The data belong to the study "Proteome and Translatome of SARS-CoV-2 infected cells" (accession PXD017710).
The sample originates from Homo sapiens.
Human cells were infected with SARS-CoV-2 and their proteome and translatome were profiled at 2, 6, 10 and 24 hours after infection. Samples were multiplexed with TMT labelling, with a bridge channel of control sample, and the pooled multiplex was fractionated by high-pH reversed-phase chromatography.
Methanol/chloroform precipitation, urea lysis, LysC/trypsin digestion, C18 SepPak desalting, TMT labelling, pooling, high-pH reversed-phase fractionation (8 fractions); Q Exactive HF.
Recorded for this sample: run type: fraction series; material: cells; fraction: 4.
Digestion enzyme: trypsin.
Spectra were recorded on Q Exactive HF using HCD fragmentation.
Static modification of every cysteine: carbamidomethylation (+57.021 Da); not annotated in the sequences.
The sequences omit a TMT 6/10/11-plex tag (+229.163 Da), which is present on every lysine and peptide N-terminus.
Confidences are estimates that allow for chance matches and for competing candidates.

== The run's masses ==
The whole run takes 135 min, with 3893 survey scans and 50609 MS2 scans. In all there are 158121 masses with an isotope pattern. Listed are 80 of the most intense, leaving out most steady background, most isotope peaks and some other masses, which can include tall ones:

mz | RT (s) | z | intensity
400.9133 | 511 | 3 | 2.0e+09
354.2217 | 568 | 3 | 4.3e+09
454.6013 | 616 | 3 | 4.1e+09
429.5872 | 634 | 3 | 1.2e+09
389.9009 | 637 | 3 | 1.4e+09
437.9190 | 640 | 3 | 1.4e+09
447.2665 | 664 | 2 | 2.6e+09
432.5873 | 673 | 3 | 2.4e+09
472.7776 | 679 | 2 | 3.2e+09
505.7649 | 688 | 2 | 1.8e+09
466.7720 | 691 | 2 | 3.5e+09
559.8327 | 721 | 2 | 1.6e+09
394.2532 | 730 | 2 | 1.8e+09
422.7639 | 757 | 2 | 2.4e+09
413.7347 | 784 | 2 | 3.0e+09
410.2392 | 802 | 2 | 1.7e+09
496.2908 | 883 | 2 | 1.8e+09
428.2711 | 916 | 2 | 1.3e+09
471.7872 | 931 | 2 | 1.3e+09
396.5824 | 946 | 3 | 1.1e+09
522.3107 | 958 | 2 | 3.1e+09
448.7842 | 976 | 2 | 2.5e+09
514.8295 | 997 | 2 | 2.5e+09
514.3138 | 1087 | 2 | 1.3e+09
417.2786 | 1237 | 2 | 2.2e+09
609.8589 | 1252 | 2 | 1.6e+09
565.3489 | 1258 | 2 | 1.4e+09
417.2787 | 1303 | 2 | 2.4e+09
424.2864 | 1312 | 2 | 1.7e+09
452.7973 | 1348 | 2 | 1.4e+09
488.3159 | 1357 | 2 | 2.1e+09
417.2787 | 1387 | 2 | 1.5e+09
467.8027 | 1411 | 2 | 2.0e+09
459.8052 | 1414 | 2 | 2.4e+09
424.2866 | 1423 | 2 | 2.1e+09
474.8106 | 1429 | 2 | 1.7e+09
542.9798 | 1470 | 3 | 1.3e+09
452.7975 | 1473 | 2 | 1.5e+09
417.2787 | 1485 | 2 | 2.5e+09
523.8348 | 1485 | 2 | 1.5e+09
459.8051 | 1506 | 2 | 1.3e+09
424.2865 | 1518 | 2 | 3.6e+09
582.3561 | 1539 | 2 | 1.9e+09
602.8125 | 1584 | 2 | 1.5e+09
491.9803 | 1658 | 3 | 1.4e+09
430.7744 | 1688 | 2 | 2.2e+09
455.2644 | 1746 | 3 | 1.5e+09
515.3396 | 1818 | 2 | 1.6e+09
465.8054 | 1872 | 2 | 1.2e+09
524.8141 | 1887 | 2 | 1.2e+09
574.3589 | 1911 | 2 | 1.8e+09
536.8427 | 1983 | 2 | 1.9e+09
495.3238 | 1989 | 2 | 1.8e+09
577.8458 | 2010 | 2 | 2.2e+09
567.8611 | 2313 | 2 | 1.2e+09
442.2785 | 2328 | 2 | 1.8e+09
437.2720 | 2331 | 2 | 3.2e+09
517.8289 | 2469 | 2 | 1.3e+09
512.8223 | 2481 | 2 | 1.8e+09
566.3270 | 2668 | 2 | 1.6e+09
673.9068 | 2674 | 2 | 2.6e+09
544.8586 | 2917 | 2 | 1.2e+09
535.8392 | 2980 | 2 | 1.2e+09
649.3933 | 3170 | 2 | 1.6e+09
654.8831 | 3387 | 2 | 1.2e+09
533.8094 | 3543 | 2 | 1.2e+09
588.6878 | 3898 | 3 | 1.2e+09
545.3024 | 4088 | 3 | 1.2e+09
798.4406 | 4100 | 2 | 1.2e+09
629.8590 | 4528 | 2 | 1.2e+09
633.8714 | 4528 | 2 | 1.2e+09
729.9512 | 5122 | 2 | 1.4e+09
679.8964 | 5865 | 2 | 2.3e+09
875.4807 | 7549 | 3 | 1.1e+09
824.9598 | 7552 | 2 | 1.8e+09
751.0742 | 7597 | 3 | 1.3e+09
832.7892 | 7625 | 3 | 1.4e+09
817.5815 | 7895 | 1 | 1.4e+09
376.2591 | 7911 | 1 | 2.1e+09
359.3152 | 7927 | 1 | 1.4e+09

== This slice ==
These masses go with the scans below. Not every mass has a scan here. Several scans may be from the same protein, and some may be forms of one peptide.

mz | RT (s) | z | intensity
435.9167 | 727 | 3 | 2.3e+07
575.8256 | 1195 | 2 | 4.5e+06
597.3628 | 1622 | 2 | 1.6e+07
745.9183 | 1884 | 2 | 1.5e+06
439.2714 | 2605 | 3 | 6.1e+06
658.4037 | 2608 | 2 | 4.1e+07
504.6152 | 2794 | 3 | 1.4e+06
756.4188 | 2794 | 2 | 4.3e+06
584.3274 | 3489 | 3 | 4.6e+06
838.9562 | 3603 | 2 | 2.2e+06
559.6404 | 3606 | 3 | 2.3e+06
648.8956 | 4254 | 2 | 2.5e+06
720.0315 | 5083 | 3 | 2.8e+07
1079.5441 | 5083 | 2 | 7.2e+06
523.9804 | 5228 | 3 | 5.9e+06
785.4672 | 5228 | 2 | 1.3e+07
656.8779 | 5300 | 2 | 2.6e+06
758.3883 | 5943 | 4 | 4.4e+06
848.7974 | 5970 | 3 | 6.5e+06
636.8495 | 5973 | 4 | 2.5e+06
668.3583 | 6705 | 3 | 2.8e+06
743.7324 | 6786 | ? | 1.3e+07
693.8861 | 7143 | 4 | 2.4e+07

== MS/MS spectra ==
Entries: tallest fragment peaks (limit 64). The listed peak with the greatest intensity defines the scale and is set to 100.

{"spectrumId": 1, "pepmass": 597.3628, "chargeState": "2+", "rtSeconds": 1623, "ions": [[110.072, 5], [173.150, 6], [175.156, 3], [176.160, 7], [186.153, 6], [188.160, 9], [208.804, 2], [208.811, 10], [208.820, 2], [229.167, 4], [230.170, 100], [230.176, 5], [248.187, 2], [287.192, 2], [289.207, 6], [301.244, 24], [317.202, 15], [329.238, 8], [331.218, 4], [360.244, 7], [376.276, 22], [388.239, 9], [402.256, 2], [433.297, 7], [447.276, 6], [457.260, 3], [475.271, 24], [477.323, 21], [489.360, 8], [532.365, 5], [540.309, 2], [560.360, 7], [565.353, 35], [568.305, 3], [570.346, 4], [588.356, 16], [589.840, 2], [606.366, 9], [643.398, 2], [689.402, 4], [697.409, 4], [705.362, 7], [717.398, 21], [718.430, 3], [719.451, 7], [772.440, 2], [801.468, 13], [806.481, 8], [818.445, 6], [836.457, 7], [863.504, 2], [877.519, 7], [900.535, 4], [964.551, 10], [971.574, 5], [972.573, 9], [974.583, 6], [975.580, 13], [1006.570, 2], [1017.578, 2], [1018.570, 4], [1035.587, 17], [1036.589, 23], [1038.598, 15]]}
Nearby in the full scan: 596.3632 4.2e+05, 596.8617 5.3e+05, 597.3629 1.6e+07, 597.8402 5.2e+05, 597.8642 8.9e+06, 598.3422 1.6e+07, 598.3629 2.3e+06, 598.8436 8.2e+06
Possible sequences: {"SASLETK": "almost certain, 99%"}
Fragment matches: y1 at 376.276; y2 at 477.323; y3 at 606.366; y4 at 719.451; y5 at 806.481; y6 at 877.519; b1 at 317.202; b2 at 388.239; b3 at 475.271; b4 at 588.356; b5 at 717.398; b6 at 818.445; b3-H2O at 457.260; b4-H2O at 570.346; a1 at 289.207; a2 at 360.244; a3 at 447.276; a4 at 560.360; a5 at 689.402; intact tag at 230.170

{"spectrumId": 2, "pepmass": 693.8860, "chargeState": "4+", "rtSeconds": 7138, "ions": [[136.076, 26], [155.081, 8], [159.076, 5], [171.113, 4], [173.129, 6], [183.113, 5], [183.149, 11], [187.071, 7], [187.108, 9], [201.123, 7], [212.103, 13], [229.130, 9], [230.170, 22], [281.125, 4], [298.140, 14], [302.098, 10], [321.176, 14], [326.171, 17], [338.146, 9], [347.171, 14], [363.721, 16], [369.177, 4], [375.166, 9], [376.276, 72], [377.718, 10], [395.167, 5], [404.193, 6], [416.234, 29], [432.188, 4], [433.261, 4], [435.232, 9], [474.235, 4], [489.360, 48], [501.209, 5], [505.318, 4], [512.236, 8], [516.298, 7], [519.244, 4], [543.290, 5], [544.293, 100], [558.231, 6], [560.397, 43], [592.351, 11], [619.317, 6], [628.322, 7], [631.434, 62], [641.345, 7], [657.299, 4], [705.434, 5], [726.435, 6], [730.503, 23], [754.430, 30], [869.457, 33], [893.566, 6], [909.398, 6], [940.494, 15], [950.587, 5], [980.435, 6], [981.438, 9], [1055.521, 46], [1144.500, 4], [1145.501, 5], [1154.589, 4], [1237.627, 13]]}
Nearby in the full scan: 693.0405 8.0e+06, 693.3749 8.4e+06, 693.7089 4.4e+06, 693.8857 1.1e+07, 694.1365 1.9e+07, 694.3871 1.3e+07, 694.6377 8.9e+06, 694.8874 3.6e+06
Possible sequences: none found

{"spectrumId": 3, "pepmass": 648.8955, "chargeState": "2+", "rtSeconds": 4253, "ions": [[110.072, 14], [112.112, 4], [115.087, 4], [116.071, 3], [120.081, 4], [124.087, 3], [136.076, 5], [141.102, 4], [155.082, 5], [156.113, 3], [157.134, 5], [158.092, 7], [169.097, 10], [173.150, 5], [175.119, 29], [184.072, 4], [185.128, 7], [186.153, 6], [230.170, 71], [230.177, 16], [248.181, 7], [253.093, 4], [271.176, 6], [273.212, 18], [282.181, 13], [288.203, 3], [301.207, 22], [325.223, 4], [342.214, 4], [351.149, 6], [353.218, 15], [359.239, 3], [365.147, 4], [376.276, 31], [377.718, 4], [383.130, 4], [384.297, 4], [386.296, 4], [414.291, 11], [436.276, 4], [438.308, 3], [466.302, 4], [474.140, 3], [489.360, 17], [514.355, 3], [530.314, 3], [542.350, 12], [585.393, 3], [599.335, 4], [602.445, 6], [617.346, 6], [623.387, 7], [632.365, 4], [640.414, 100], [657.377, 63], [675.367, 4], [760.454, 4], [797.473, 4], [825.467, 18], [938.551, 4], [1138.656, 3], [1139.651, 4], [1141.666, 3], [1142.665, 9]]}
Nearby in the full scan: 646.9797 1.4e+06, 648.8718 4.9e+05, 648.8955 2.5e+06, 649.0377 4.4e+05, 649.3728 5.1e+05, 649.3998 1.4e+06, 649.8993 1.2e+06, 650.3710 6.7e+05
Possible sequences: {"ALQDPALALR": "almost certain, 99%"}
Fragment matches: y1 at 175.119; y2 at 288.203; y3 at 359.239; y6 at 640.414; b1 at 301.207; b2 at 414.291; b3 at 542.350; b4 at 657.377; b6 at 825.467; b7 at 938.551; y1-NH3 at 158.092; y2-NH3 at 271.176; y3-NH3 at 342.214; y6-NH3 at 623.387; a1 at 273.212; a2 at 386.296; a3 at 514.355; a6 at 797.473; int. PA-CO at 141.102; int. AL-CO at 157.134; int. PA at 169.097; int. AL at 185.128; int. PAL at 282.181; int. PALA at 353.218; int. PALAL at 466.302; intact tag at 230.170

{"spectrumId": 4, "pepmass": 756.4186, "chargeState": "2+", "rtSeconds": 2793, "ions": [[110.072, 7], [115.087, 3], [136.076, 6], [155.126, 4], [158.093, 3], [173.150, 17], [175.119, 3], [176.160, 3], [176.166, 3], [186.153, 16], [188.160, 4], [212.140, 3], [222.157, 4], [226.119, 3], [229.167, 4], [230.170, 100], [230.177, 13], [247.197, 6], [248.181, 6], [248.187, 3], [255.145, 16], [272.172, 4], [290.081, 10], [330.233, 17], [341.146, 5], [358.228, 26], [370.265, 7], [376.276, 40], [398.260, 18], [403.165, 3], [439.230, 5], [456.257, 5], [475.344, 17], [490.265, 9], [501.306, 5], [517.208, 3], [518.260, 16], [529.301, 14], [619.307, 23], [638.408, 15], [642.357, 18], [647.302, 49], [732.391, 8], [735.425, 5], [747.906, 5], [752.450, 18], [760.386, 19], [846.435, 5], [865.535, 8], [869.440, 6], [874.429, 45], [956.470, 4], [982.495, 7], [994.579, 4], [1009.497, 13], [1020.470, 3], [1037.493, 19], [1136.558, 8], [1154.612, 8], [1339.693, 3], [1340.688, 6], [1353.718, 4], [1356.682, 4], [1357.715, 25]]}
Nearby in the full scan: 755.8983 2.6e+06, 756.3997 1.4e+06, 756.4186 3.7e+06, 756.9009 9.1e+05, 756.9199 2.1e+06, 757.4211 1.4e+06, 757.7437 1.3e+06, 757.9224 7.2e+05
Possible sequences: {"QCEINYVK": "almost certain, 99%"}
Fragment matches: y1 at 376.276; y2 at 475.344; y3 at 638.408; y4 at 752.450; y5 at 865.535; y6 at 994.579; y7 at 1154.612; b1 at 358.228; b2 at 518.260; b3 at 647.302; b4 at 760.386; b5 at 874.429; b6 at 1037.493; b7 at 1136.558; y4-NH3 at 735.425; b6-NH3 at 1020.470; a1 at 330.233; a2 at 490.265; a3 at 619.307; a4 at 732.391; a5 at 846.435; a6 at 1009.497; parent-NH3++ at 747.906; int. CE at 290.081; int. CEI at 403.165; int. CEIN at 517.208; imm(Y) at 136.076; intact tag at 230.170

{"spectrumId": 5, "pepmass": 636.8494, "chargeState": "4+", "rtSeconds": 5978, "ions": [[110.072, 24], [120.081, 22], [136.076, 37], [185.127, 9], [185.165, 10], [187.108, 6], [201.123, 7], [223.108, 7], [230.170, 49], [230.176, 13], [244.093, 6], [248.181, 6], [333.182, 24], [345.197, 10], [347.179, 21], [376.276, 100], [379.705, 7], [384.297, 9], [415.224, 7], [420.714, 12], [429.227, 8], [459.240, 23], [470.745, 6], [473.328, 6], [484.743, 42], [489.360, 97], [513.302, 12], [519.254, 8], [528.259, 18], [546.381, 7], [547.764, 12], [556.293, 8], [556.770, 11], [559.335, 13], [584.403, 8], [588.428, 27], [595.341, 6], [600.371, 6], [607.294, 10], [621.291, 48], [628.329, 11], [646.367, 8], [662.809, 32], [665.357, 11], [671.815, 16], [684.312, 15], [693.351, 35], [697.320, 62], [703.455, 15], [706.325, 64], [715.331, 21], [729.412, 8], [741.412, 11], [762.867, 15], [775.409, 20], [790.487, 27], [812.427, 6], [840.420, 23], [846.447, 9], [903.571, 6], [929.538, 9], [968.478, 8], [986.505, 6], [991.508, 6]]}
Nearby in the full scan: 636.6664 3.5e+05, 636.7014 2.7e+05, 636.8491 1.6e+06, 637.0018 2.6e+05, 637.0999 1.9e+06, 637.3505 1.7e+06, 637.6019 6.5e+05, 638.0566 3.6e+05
Possible sequences: {"DNPHFQSGETSIVISDVLK": "almost certain, 99%"}
Fragment matches: y1 at 376.276; y2 at 489.360; y3 at 588.428; y4 at 703.455; y5 at 790.487; y6 at 903.571; b1 at 345.197; b2 at 459.240; b3 at 556.293; b4 at 693.351; b4++ at 347.179; b5 at 840.420; b5++ at 420.714; b6 at 968.478; b6++ at 484.743; b7++ at 528.259; b8++ at 556.770; b9++ at 621.291; b10++ at 671.815; b11++ at 715.331; b7-H2O++ at 519.254; b8-H2O++ at 547.764; b10-H2O++ at 662.809; b11-H2O++ at 706.325; b12-H2O++ at 762.867; a4 at 665.357; a5 at 812.427; int. SI at 201.123; imm(H) at 110.072; imm(F) at 120.081; intact tag at 230.170

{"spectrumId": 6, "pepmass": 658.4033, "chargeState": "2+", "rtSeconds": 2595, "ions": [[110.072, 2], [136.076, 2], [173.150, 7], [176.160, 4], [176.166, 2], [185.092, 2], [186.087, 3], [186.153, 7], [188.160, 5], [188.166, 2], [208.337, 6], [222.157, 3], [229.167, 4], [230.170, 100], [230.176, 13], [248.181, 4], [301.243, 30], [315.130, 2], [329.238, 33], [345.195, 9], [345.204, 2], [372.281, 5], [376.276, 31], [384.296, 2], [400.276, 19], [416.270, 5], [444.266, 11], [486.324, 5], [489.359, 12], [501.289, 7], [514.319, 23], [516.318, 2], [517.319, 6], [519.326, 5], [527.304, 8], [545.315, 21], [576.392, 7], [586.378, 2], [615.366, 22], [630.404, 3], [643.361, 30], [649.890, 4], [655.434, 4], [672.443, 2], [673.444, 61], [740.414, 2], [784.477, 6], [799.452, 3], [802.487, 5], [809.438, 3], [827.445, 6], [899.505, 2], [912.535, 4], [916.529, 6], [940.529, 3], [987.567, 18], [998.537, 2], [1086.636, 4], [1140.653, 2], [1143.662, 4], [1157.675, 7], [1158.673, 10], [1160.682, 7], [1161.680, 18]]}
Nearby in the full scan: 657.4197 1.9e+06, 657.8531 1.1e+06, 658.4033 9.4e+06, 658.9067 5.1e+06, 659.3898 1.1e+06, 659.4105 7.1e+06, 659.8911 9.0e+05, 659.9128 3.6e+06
Possible sequences: {"VANEPSLK": "almost certain, 99%"}
Fragment matches: y1 at 376.276; y2 at 489.359; y3 at 576.392; y4 at 673.444; y5 at 802.487; y6 at 916.529; y7 at 987.567; b1 at 329.238; b2 at 400.276; b3 at 514.319; b4 at 643.361; b5 at 740.414; b6 at 827.445; b7 at 940.529; y4-H2O at 655.434; y5-H2O at 784.477; y6-NH3 at 899.505; b6-H2O at 809.438; a1 at 301.243; a2 at 372.281; a3 at 486.324; a4 at 615.366; a6 at 799.452; a7 at 912.535; parent-NH3++ at 649.890; int. PS at 185.092; int. AN at 186.087; int. ANE at 315.130; intact tag at 230.170

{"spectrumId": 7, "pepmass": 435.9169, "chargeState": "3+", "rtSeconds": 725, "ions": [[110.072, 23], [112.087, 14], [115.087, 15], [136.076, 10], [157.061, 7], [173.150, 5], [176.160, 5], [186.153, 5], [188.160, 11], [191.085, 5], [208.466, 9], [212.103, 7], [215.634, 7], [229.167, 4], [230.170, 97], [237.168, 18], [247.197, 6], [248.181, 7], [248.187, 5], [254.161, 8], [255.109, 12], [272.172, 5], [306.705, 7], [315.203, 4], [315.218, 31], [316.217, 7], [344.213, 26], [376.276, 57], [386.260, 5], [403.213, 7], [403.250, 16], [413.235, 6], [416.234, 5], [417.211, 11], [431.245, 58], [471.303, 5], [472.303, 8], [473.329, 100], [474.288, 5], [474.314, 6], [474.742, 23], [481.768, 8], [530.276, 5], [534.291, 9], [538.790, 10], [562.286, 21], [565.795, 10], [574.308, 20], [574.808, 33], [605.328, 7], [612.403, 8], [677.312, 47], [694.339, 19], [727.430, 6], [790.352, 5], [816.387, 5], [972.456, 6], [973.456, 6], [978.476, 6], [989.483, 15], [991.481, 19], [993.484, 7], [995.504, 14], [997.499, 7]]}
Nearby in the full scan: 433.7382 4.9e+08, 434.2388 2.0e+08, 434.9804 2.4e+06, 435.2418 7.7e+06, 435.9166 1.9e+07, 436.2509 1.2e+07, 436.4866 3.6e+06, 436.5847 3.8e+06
Possible sequences: {"NSMDRPK": "almost certain, 99%"}
Fragment matches: y1 at 376.276; y2 at 473.329; y2++ at 237.168; y3++ at 315.218; y6++ at 481.768; b1 at 344.213; b2 at 431.245; b3 at 562.286; b4 at 677.312; b5++ at 417.211; y3-NH3 at 612.403; y3-NH3++ at 306.705; y4-NH3 at 727.430; b2-H2O at 413.235; b5-NH3 at 816.387; a1 at 316.217; a2 at 403.250; a3 at 534.291; int. RP at 254.161; imm(R-NH3) at 112.087; intact tag at 230.170

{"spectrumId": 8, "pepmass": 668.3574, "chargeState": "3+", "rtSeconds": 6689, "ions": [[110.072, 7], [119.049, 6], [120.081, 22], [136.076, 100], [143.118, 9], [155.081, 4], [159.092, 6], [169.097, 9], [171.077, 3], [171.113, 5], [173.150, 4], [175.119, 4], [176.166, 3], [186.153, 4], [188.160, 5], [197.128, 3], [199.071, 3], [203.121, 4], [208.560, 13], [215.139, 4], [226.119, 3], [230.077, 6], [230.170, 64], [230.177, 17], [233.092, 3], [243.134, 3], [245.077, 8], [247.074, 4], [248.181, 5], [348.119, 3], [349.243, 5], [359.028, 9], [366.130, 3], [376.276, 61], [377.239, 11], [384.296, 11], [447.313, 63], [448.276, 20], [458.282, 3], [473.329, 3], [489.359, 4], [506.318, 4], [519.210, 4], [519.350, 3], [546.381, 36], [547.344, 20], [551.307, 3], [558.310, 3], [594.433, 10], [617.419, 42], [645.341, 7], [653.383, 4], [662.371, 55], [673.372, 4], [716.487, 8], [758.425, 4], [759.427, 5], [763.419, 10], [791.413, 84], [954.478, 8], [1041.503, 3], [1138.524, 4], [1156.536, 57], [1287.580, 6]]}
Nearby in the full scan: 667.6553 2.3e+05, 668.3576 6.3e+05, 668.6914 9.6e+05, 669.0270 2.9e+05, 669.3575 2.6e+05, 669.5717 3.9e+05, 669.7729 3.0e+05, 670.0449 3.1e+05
Possible sequences: {"FAVDEYSDMVAVAK": "almost certain, 99%"}
Fragment matches: y1 at 376.276; y2 at 447.313; y3 at 546.381; y4 at 617.419; y5 at 716.487; b1 at 377.239; b2 at 448.276; b3 at 547.344; b4 at 662.371; b5 at 791.413; b6 at 954.478; b7 at 1041.503; b8 at 1156.536; b9 at 1287.580; b8-H2O at 1138.524; a1 at 349.243; a3 at 519.350; a5 at 763.419; int. AV-CO at 143.118; int. AV at 171.113; int. DE at 245.077; int. DM at 247.074; int. YSD-H2O at 348.119; int. YSD at 366.130; imm(F) at 120.081; imm(Y) at 136.076; intact tag at 230.170

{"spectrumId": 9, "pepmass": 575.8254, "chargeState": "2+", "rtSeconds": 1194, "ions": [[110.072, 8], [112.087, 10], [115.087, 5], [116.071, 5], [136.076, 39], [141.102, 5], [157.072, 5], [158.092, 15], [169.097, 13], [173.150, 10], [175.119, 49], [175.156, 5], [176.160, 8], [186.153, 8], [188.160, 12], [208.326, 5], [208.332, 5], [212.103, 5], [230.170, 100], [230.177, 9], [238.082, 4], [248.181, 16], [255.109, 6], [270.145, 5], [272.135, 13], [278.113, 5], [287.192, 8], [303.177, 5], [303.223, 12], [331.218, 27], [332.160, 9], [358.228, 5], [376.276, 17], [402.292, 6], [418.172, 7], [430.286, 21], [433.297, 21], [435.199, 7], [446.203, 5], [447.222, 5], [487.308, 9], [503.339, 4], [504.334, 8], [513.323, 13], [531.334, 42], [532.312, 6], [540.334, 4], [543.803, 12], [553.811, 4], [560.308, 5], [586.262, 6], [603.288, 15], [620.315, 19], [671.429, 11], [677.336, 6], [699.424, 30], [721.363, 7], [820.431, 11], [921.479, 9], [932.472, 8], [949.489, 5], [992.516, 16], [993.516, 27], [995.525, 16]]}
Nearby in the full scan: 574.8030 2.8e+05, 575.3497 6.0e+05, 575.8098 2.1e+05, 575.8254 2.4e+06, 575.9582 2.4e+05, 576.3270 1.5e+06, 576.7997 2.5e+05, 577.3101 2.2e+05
Possible sequences: {"TVTPAYNR": "almost certain, 99%"}
Fragment matches: y1 at 175.119; y5 at 620.315; y6 at 721.363; y7 at 820.431; b1 at 331.218; b2 at 430.286; b3 at 531.334; b5 at 699.424; y1-NH3 at 158.092; y2-NH3 at 272.135; y3-NH3 at 435.199; y5-NH3 at 603.288; b3-H2O at 513.323; a1 at 303.223; a2 at 402.292; a3 at 503.339; a5 at 671.429; int. PA-CO at 141.102; int. PA at 169.097; int. TPA at 270.145; int. YN at 278.113; int. PAY at 332.160; int. PAYN at 446.203; imm(R-NH3) at 112.087; imm(Y) at 136.076; intact tag at 230.170

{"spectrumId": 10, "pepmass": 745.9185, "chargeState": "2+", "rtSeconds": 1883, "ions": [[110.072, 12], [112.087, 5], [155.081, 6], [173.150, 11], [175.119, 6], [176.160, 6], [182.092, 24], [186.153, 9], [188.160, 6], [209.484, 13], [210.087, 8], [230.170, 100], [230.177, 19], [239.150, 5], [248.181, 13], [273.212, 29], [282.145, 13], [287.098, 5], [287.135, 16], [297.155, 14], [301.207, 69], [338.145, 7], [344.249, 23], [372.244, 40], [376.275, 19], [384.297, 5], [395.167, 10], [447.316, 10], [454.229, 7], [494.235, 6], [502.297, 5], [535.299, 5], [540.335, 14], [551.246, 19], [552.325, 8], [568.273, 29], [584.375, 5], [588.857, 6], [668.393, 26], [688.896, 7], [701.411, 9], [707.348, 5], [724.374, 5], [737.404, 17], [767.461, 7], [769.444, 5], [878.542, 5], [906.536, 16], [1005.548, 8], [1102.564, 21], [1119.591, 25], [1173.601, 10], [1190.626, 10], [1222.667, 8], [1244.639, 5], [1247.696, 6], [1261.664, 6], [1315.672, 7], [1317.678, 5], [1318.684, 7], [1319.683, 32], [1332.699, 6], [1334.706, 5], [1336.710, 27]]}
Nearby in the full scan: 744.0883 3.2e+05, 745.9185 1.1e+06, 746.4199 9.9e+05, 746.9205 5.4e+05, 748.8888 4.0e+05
Possible sequences: {"AAPAQVRPPSPGN": "almost certain, 99%"}
Fragment matches: y3 at 287.135; y6 at 568.273; y7 at 724.374; y11 at 1119.591; y12 at 1190.626; b1 at 301.207; b2 at 372.244; b4 at 540.335; b5 at 668.393; b6 at 767.461; y6-NH3 at 551.246; y7-NH3 at 707.348; y11-NH3 at 1102.564; y12-NH3 at 1173.601; b7-NH3 at 906.536; b8-NH3++ at 502.297; a1 at 273.212; a2 at 344.249; parent-NH3++ at 737.404; int. PG at 155.081; int. PPS at 282.145; int. PAQ at 297.155; int. PAQVR at 552.325; imm(R-NH3) at 112.087; intact tag at 230.170

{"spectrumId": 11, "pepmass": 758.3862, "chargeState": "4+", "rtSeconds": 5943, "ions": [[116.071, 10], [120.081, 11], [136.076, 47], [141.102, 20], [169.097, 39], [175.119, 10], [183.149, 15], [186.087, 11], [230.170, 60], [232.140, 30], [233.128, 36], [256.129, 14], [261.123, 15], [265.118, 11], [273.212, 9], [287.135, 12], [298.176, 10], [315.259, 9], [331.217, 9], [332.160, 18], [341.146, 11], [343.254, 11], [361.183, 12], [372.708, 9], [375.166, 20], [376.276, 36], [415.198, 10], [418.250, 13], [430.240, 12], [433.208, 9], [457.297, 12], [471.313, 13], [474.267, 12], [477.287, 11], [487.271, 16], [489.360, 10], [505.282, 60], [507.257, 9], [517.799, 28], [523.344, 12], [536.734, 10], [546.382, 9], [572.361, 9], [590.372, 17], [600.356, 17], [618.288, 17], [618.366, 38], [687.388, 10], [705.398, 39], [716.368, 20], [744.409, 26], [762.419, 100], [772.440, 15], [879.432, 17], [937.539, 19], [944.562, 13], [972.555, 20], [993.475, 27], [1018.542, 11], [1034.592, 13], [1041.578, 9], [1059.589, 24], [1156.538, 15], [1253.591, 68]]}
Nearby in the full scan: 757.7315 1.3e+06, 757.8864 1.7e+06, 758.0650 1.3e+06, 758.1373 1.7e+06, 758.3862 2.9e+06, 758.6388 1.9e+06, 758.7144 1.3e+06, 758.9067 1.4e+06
Possible sequences: not identified

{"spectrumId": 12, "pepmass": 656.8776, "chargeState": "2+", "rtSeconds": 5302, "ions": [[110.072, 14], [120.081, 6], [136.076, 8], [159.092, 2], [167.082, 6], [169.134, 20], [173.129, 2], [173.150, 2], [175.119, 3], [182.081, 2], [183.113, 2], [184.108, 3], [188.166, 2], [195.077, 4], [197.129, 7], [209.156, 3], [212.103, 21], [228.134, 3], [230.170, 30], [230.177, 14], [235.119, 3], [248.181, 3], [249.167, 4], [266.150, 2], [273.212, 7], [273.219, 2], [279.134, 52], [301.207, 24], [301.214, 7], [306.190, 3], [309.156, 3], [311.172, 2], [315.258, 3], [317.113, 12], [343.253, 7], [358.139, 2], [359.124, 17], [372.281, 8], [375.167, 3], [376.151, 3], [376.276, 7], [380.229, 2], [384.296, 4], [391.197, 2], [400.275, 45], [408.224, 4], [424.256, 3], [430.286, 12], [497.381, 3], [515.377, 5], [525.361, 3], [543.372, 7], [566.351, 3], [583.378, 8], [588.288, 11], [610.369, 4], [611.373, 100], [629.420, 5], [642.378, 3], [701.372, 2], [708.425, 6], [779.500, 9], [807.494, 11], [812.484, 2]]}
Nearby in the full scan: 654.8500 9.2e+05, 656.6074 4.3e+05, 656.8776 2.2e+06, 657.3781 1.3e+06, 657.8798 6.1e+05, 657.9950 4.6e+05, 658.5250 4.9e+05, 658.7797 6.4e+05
Possible sequences: {"AVPNPVINPY": "almost certain, 99%"}
Fragment matches: y1 at 182.081; y2 at 279.134; b1 at 301.207; b2 at 400.275; b4 at 611.373; b5 at 708.425; b6 at 807.494; y3-H2O at 375.167; y3-NH3 at 376.151; a1 at 273.212; a2 at 372.281; a4 at 583.378; a6 at 779.500; int. VP-CO at 169.134; int. PN-CO at 184.108; int. VP at 197.129; int. PN at 212.103; int. IN at 228.134; int. PNP at 309.156; int. VPN at 311.172; int. VPNP at 408.224; int. NPVI at 424.256; imm(Y) at 136.076; intact tag at 230.170

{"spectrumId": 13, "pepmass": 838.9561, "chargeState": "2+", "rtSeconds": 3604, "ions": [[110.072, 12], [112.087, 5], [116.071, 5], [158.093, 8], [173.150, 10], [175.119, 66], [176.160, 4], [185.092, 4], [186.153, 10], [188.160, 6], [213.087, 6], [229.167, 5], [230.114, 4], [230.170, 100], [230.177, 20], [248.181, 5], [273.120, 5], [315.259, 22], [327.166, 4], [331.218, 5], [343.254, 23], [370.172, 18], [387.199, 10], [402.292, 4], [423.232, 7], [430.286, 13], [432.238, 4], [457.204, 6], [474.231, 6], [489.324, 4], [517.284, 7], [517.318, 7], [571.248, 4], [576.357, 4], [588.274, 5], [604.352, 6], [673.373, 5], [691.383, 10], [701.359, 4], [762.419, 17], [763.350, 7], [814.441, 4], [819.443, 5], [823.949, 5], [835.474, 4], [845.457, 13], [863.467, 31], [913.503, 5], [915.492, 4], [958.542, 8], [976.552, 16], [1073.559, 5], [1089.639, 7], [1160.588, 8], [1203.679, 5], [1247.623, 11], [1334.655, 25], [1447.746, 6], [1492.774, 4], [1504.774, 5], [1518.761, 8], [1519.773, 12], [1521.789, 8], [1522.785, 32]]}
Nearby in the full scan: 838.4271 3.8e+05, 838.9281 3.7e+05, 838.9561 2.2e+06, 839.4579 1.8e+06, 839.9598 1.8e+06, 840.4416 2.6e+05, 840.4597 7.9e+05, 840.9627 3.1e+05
Possible sequences: {"LSSSSATLLNSPDR": "almost certain, 99%"}
Fragment matches: y1 at 175.119; y3 at 387.199; y4 at 474.231; y5 at 588.274; y6 at 701.359; y7 at 814.441; y8 at 915.492; y10 at 1073.559; y11 at 1160.588; y12 at 1247.623; y13 at 1334.655; b1 at 343.254; b2 at 430.286; b3 at 517.318; b4 at 604.352; b5 at 691.383; b6 at 762.419; b7 at 863.467; b8 at 976.552; b9 at 1089.639; b10 at 1203.679; y1-NH3 at 158.093; y2-NH3 at 273.120; y3-NH3 at 370.172; y4-NH3 at 457.204; y5-NH3 at 571.248; b5-H2O at 673.373; b7-H2O at 845.457; b8-H2O at 958.542; a1 at 315.259; a2 at 402.292; a3 at 489.324; a4 at 576.357; a7 at 835.474; int. SP at 185.092; int. PD at 213.087; imm(R-NH3) at 112.087; intact tag at 230.170

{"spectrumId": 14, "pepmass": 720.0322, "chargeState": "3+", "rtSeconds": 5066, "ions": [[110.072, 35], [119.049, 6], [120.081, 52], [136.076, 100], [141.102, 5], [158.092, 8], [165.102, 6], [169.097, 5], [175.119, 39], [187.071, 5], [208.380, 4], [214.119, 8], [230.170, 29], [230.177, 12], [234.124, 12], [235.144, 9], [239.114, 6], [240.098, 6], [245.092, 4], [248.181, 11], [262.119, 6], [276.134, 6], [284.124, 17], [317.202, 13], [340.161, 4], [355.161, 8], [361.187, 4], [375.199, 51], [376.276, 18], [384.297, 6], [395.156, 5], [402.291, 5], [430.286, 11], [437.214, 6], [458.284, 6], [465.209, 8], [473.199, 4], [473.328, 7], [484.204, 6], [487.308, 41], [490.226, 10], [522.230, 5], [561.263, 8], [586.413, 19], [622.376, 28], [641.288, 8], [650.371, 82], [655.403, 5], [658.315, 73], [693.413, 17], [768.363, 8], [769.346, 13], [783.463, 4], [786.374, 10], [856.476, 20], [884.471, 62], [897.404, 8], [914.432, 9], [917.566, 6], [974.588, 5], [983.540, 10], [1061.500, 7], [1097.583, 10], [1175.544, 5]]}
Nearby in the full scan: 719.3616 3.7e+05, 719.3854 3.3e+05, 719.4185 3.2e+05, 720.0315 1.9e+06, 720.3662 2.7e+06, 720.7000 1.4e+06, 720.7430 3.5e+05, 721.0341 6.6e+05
Possible sequences: {"SLGYAYVNFQQPADAER": "almost certain, 99%"}
Fragment matches: y1 at 175.119; y3 at 375.199; y4 at 490.226; y5 at 561.263; y6 at 658.315; y7 at 786.374; y8 at 914.432; y9 at 1061.500; y10 at 1175.544; b1 at 317.202; b2 at 430.286; b3 at 487.308; b4 at 650.371; b6 at 884.471; b7 at 983.540; b8 at 1097.583; y1-NH3 at 158.092; y4-NH3 at 473.199; y6-NH3 at 641.288; y7-H2O at 768.363; y7-NH3 at 769.346; y8-NH3 at 897.404; a2 at 402.291; a4 at 622.376; a6 at 856.476; int. PA-CO at 141.102; int. PA at 169.097; int. AD at 187.071; int. VN at 214.119; int. NF-CO at 234.124; int. NF at 262.119; int. FQ at 276.134; int. PAD at 284.124; int. PADA at 355.161; int. VNF at 361.187; int. PADAE at 484.204; imm(F) at 120.081; imm(Y) at 136.076; intact tag at 230.170

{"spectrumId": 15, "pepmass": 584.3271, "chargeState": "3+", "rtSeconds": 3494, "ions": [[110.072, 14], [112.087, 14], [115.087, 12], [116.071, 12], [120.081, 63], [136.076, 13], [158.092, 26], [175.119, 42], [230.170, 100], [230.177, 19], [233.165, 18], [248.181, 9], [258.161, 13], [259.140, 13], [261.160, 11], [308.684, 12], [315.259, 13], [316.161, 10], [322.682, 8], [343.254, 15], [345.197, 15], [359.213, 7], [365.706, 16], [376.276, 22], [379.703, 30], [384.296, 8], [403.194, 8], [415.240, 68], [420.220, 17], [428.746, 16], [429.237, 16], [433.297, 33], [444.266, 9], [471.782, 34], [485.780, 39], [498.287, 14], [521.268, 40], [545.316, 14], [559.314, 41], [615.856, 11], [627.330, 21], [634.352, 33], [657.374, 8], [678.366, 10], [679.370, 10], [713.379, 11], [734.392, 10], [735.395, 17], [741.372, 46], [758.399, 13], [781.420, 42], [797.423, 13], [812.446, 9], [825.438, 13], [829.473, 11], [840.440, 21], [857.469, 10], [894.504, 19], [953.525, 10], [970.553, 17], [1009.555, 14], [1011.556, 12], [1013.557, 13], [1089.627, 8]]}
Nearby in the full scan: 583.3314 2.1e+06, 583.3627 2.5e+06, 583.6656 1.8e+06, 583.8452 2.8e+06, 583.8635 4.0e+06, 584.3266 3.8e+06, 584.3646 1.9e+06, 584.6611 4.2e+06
Possible sequences: {"ERENVLFLTSGTR": "almost certain, 99%"}
Fragment matches: y1 at 175.119; y4 at 420.220; y5 at 521.268; y6 at 634.352; y7 at 781.420; y8 at 894.504; b1 at 359.213; b2++ at 258.161; b3++ at 322.682; b4 at 758.399; b4++ at 379.703; b5 at 857.469; b5++ at 429.237; b6 at 970.553; b6++ at 485.780; b7++ at 559.314; b8++ at 615.856; y1-NH3 at 158.092; y2-NH3 at 259.140; y3-NH3 at 316.161; y4-NH3 at 403.194; b2-NH3 at 498.287; b3-NH3 at 627.330; b4-NH3 at 741.372; b5-NH3 at 840.440; b6-NH3 at 953.525; b9-H2O++ at 657.374; a5 at 829.473; int. LF-CO at 233.165; int. LF at 261.160; imm(R-NH3) at 112.087; imm(F) at 120.081; intact tag at 230.170

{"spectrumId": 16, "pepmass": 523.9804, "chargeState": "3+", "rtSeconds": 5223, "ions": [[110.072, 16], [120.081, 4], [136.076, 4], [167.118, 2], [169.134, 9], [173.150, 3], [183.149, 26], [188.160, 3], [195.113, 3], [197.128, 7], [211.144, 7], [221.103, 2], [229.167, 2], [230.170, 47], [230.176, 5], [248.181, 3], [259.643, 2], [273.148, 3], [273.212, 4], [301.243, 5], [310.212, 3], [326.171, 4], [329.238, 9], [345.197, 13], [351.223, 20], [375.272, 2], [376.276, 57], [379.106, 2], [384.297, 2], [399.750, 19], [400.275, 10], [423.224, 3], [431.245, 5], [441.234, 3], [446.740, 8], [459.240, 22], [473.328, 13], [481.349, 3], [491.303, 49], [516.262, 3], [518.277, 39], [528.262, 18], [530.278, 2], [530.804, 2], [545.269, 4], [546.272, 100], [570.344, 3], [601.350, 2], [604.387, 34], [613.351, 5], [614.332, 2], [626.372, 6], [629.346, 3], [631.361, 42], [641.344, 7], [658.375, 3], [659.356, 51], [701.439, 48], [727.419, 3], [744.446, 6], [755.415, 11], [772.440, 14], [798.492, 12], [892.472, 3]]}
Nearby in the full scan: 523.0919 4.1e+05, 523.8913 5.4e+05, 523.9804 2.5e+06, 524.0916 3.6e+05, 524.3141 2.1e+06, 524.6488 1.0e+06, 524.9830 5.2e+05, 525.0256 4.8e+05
Possible sequences: {"DNSILPPLDK": "almost certain, 99%"}
Fragment matches: y1 at 376.276; y2 at 491.303; y3 at 604.387; y4 at 701.439; y4++ at 351.223; y5 at 798.492; y5++ at 399.750; b1 at 345.197; b2 at 459.240; b3 at 546.272; b4 at 659.356; b5 at 772.440; b2-H2O at 441.234; b3-H2O at 528.262; b4-H2O at 641.344; b5-NH3 at 755.415; a2 at 431.245; a3 at 518.277; a4 at 631.361; a5 at 744.446; int. PP-CO at 167.118; int. LP-CO at 183.149; int. PP at 195.113; int. LP at 211.144; int. PLD at 326.171; int. PPLD at 423.224; intact tag at 230.170

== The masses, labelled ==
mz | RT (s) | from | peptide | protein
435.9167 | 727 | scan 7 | NSMDRPK | MAP7
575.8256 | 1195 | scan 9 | TVTPAYNR | TJP1
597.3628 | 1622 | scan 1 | SASLETK | TJP1
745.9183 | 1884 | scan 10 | AAPAQVRPPSPGN | MAP7
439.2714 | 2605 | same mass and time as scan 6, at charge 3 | VANEPSLK | MAP7
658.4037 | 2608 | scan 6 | VANEPSLK | MAP7
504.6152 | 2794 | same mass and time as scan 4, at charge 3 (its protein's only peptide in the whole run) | QCEINYVK | FRG1 (rests on one peptide)
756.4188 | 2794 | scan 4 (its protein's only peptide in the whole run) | QCEINYVK | FRG1 (rests on one peptide)
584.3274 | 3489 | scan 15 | ERENVLFLTSGTR | MAP7
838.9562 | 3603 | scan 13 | LSSSSATLLNSPDR | MAP7
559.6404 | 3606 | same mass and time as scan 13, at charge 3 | LSSSSATLLNSPDR | MAP7
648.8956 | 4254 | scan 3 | ALQDPALALR | IQGAP3
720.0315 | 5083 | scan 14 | SLGYAYVNFQQPADAER | PABPC1 (or a close relative)
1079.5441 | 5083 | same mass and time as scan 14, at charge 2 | SLGYAYVNFQQPADAER | PABPC1 (or a close relative)
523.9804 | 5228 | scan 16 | DNSILPPLDK | TJP1
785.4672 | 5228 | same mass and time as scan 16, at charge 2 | DNSILPPLDK | TJP1
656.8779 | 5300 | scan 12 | AVPNPVINPY | PABPC1
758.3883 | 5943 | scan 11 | no label | -
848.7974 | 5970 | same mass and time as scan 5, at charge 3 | DNPHFQSGETSIVISDVLK | TJP1
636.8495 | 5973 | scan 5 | DNPHFQSGETSIVISDVLK | TJP1
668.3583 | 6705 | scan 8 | FAVDEYSDMVAVAK | IQGAP3
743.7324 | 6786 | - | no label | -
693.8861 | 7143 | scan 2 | no label | -

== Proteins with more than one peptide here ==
- Scans 1, 5, 9 and 16: 4 peptides of Tight junction protein 1 (TJP1, Q07157). These scans cover residues 43-61, 1276-1282, 1519-1526 and 1678-1687 of its 1748 residues.
- Scans 3 and 8: 2 peptides of Ras GTPase-activating-like protein IQGAP3 (IQGAP3, Q86VI3). These scans cover residues 315-324 and 1263-1276 of its 1631 residues.
- Scans 6, 7, 10, 13 and 15: 5 peptides of Ensconsin (MAP7, Q14244). These scans cover residues 199-212, 267-273, 299-311, 356-368 and 392-399 of its 749 residues.
- Scans 12 and 14: 2 peptides of Polyadenylate-binding protein 1 (PABPC1, P11940). These scans cover residues 51-67 and 391-400 of its 636 residues. 1 of the peptides could also come from a close relative.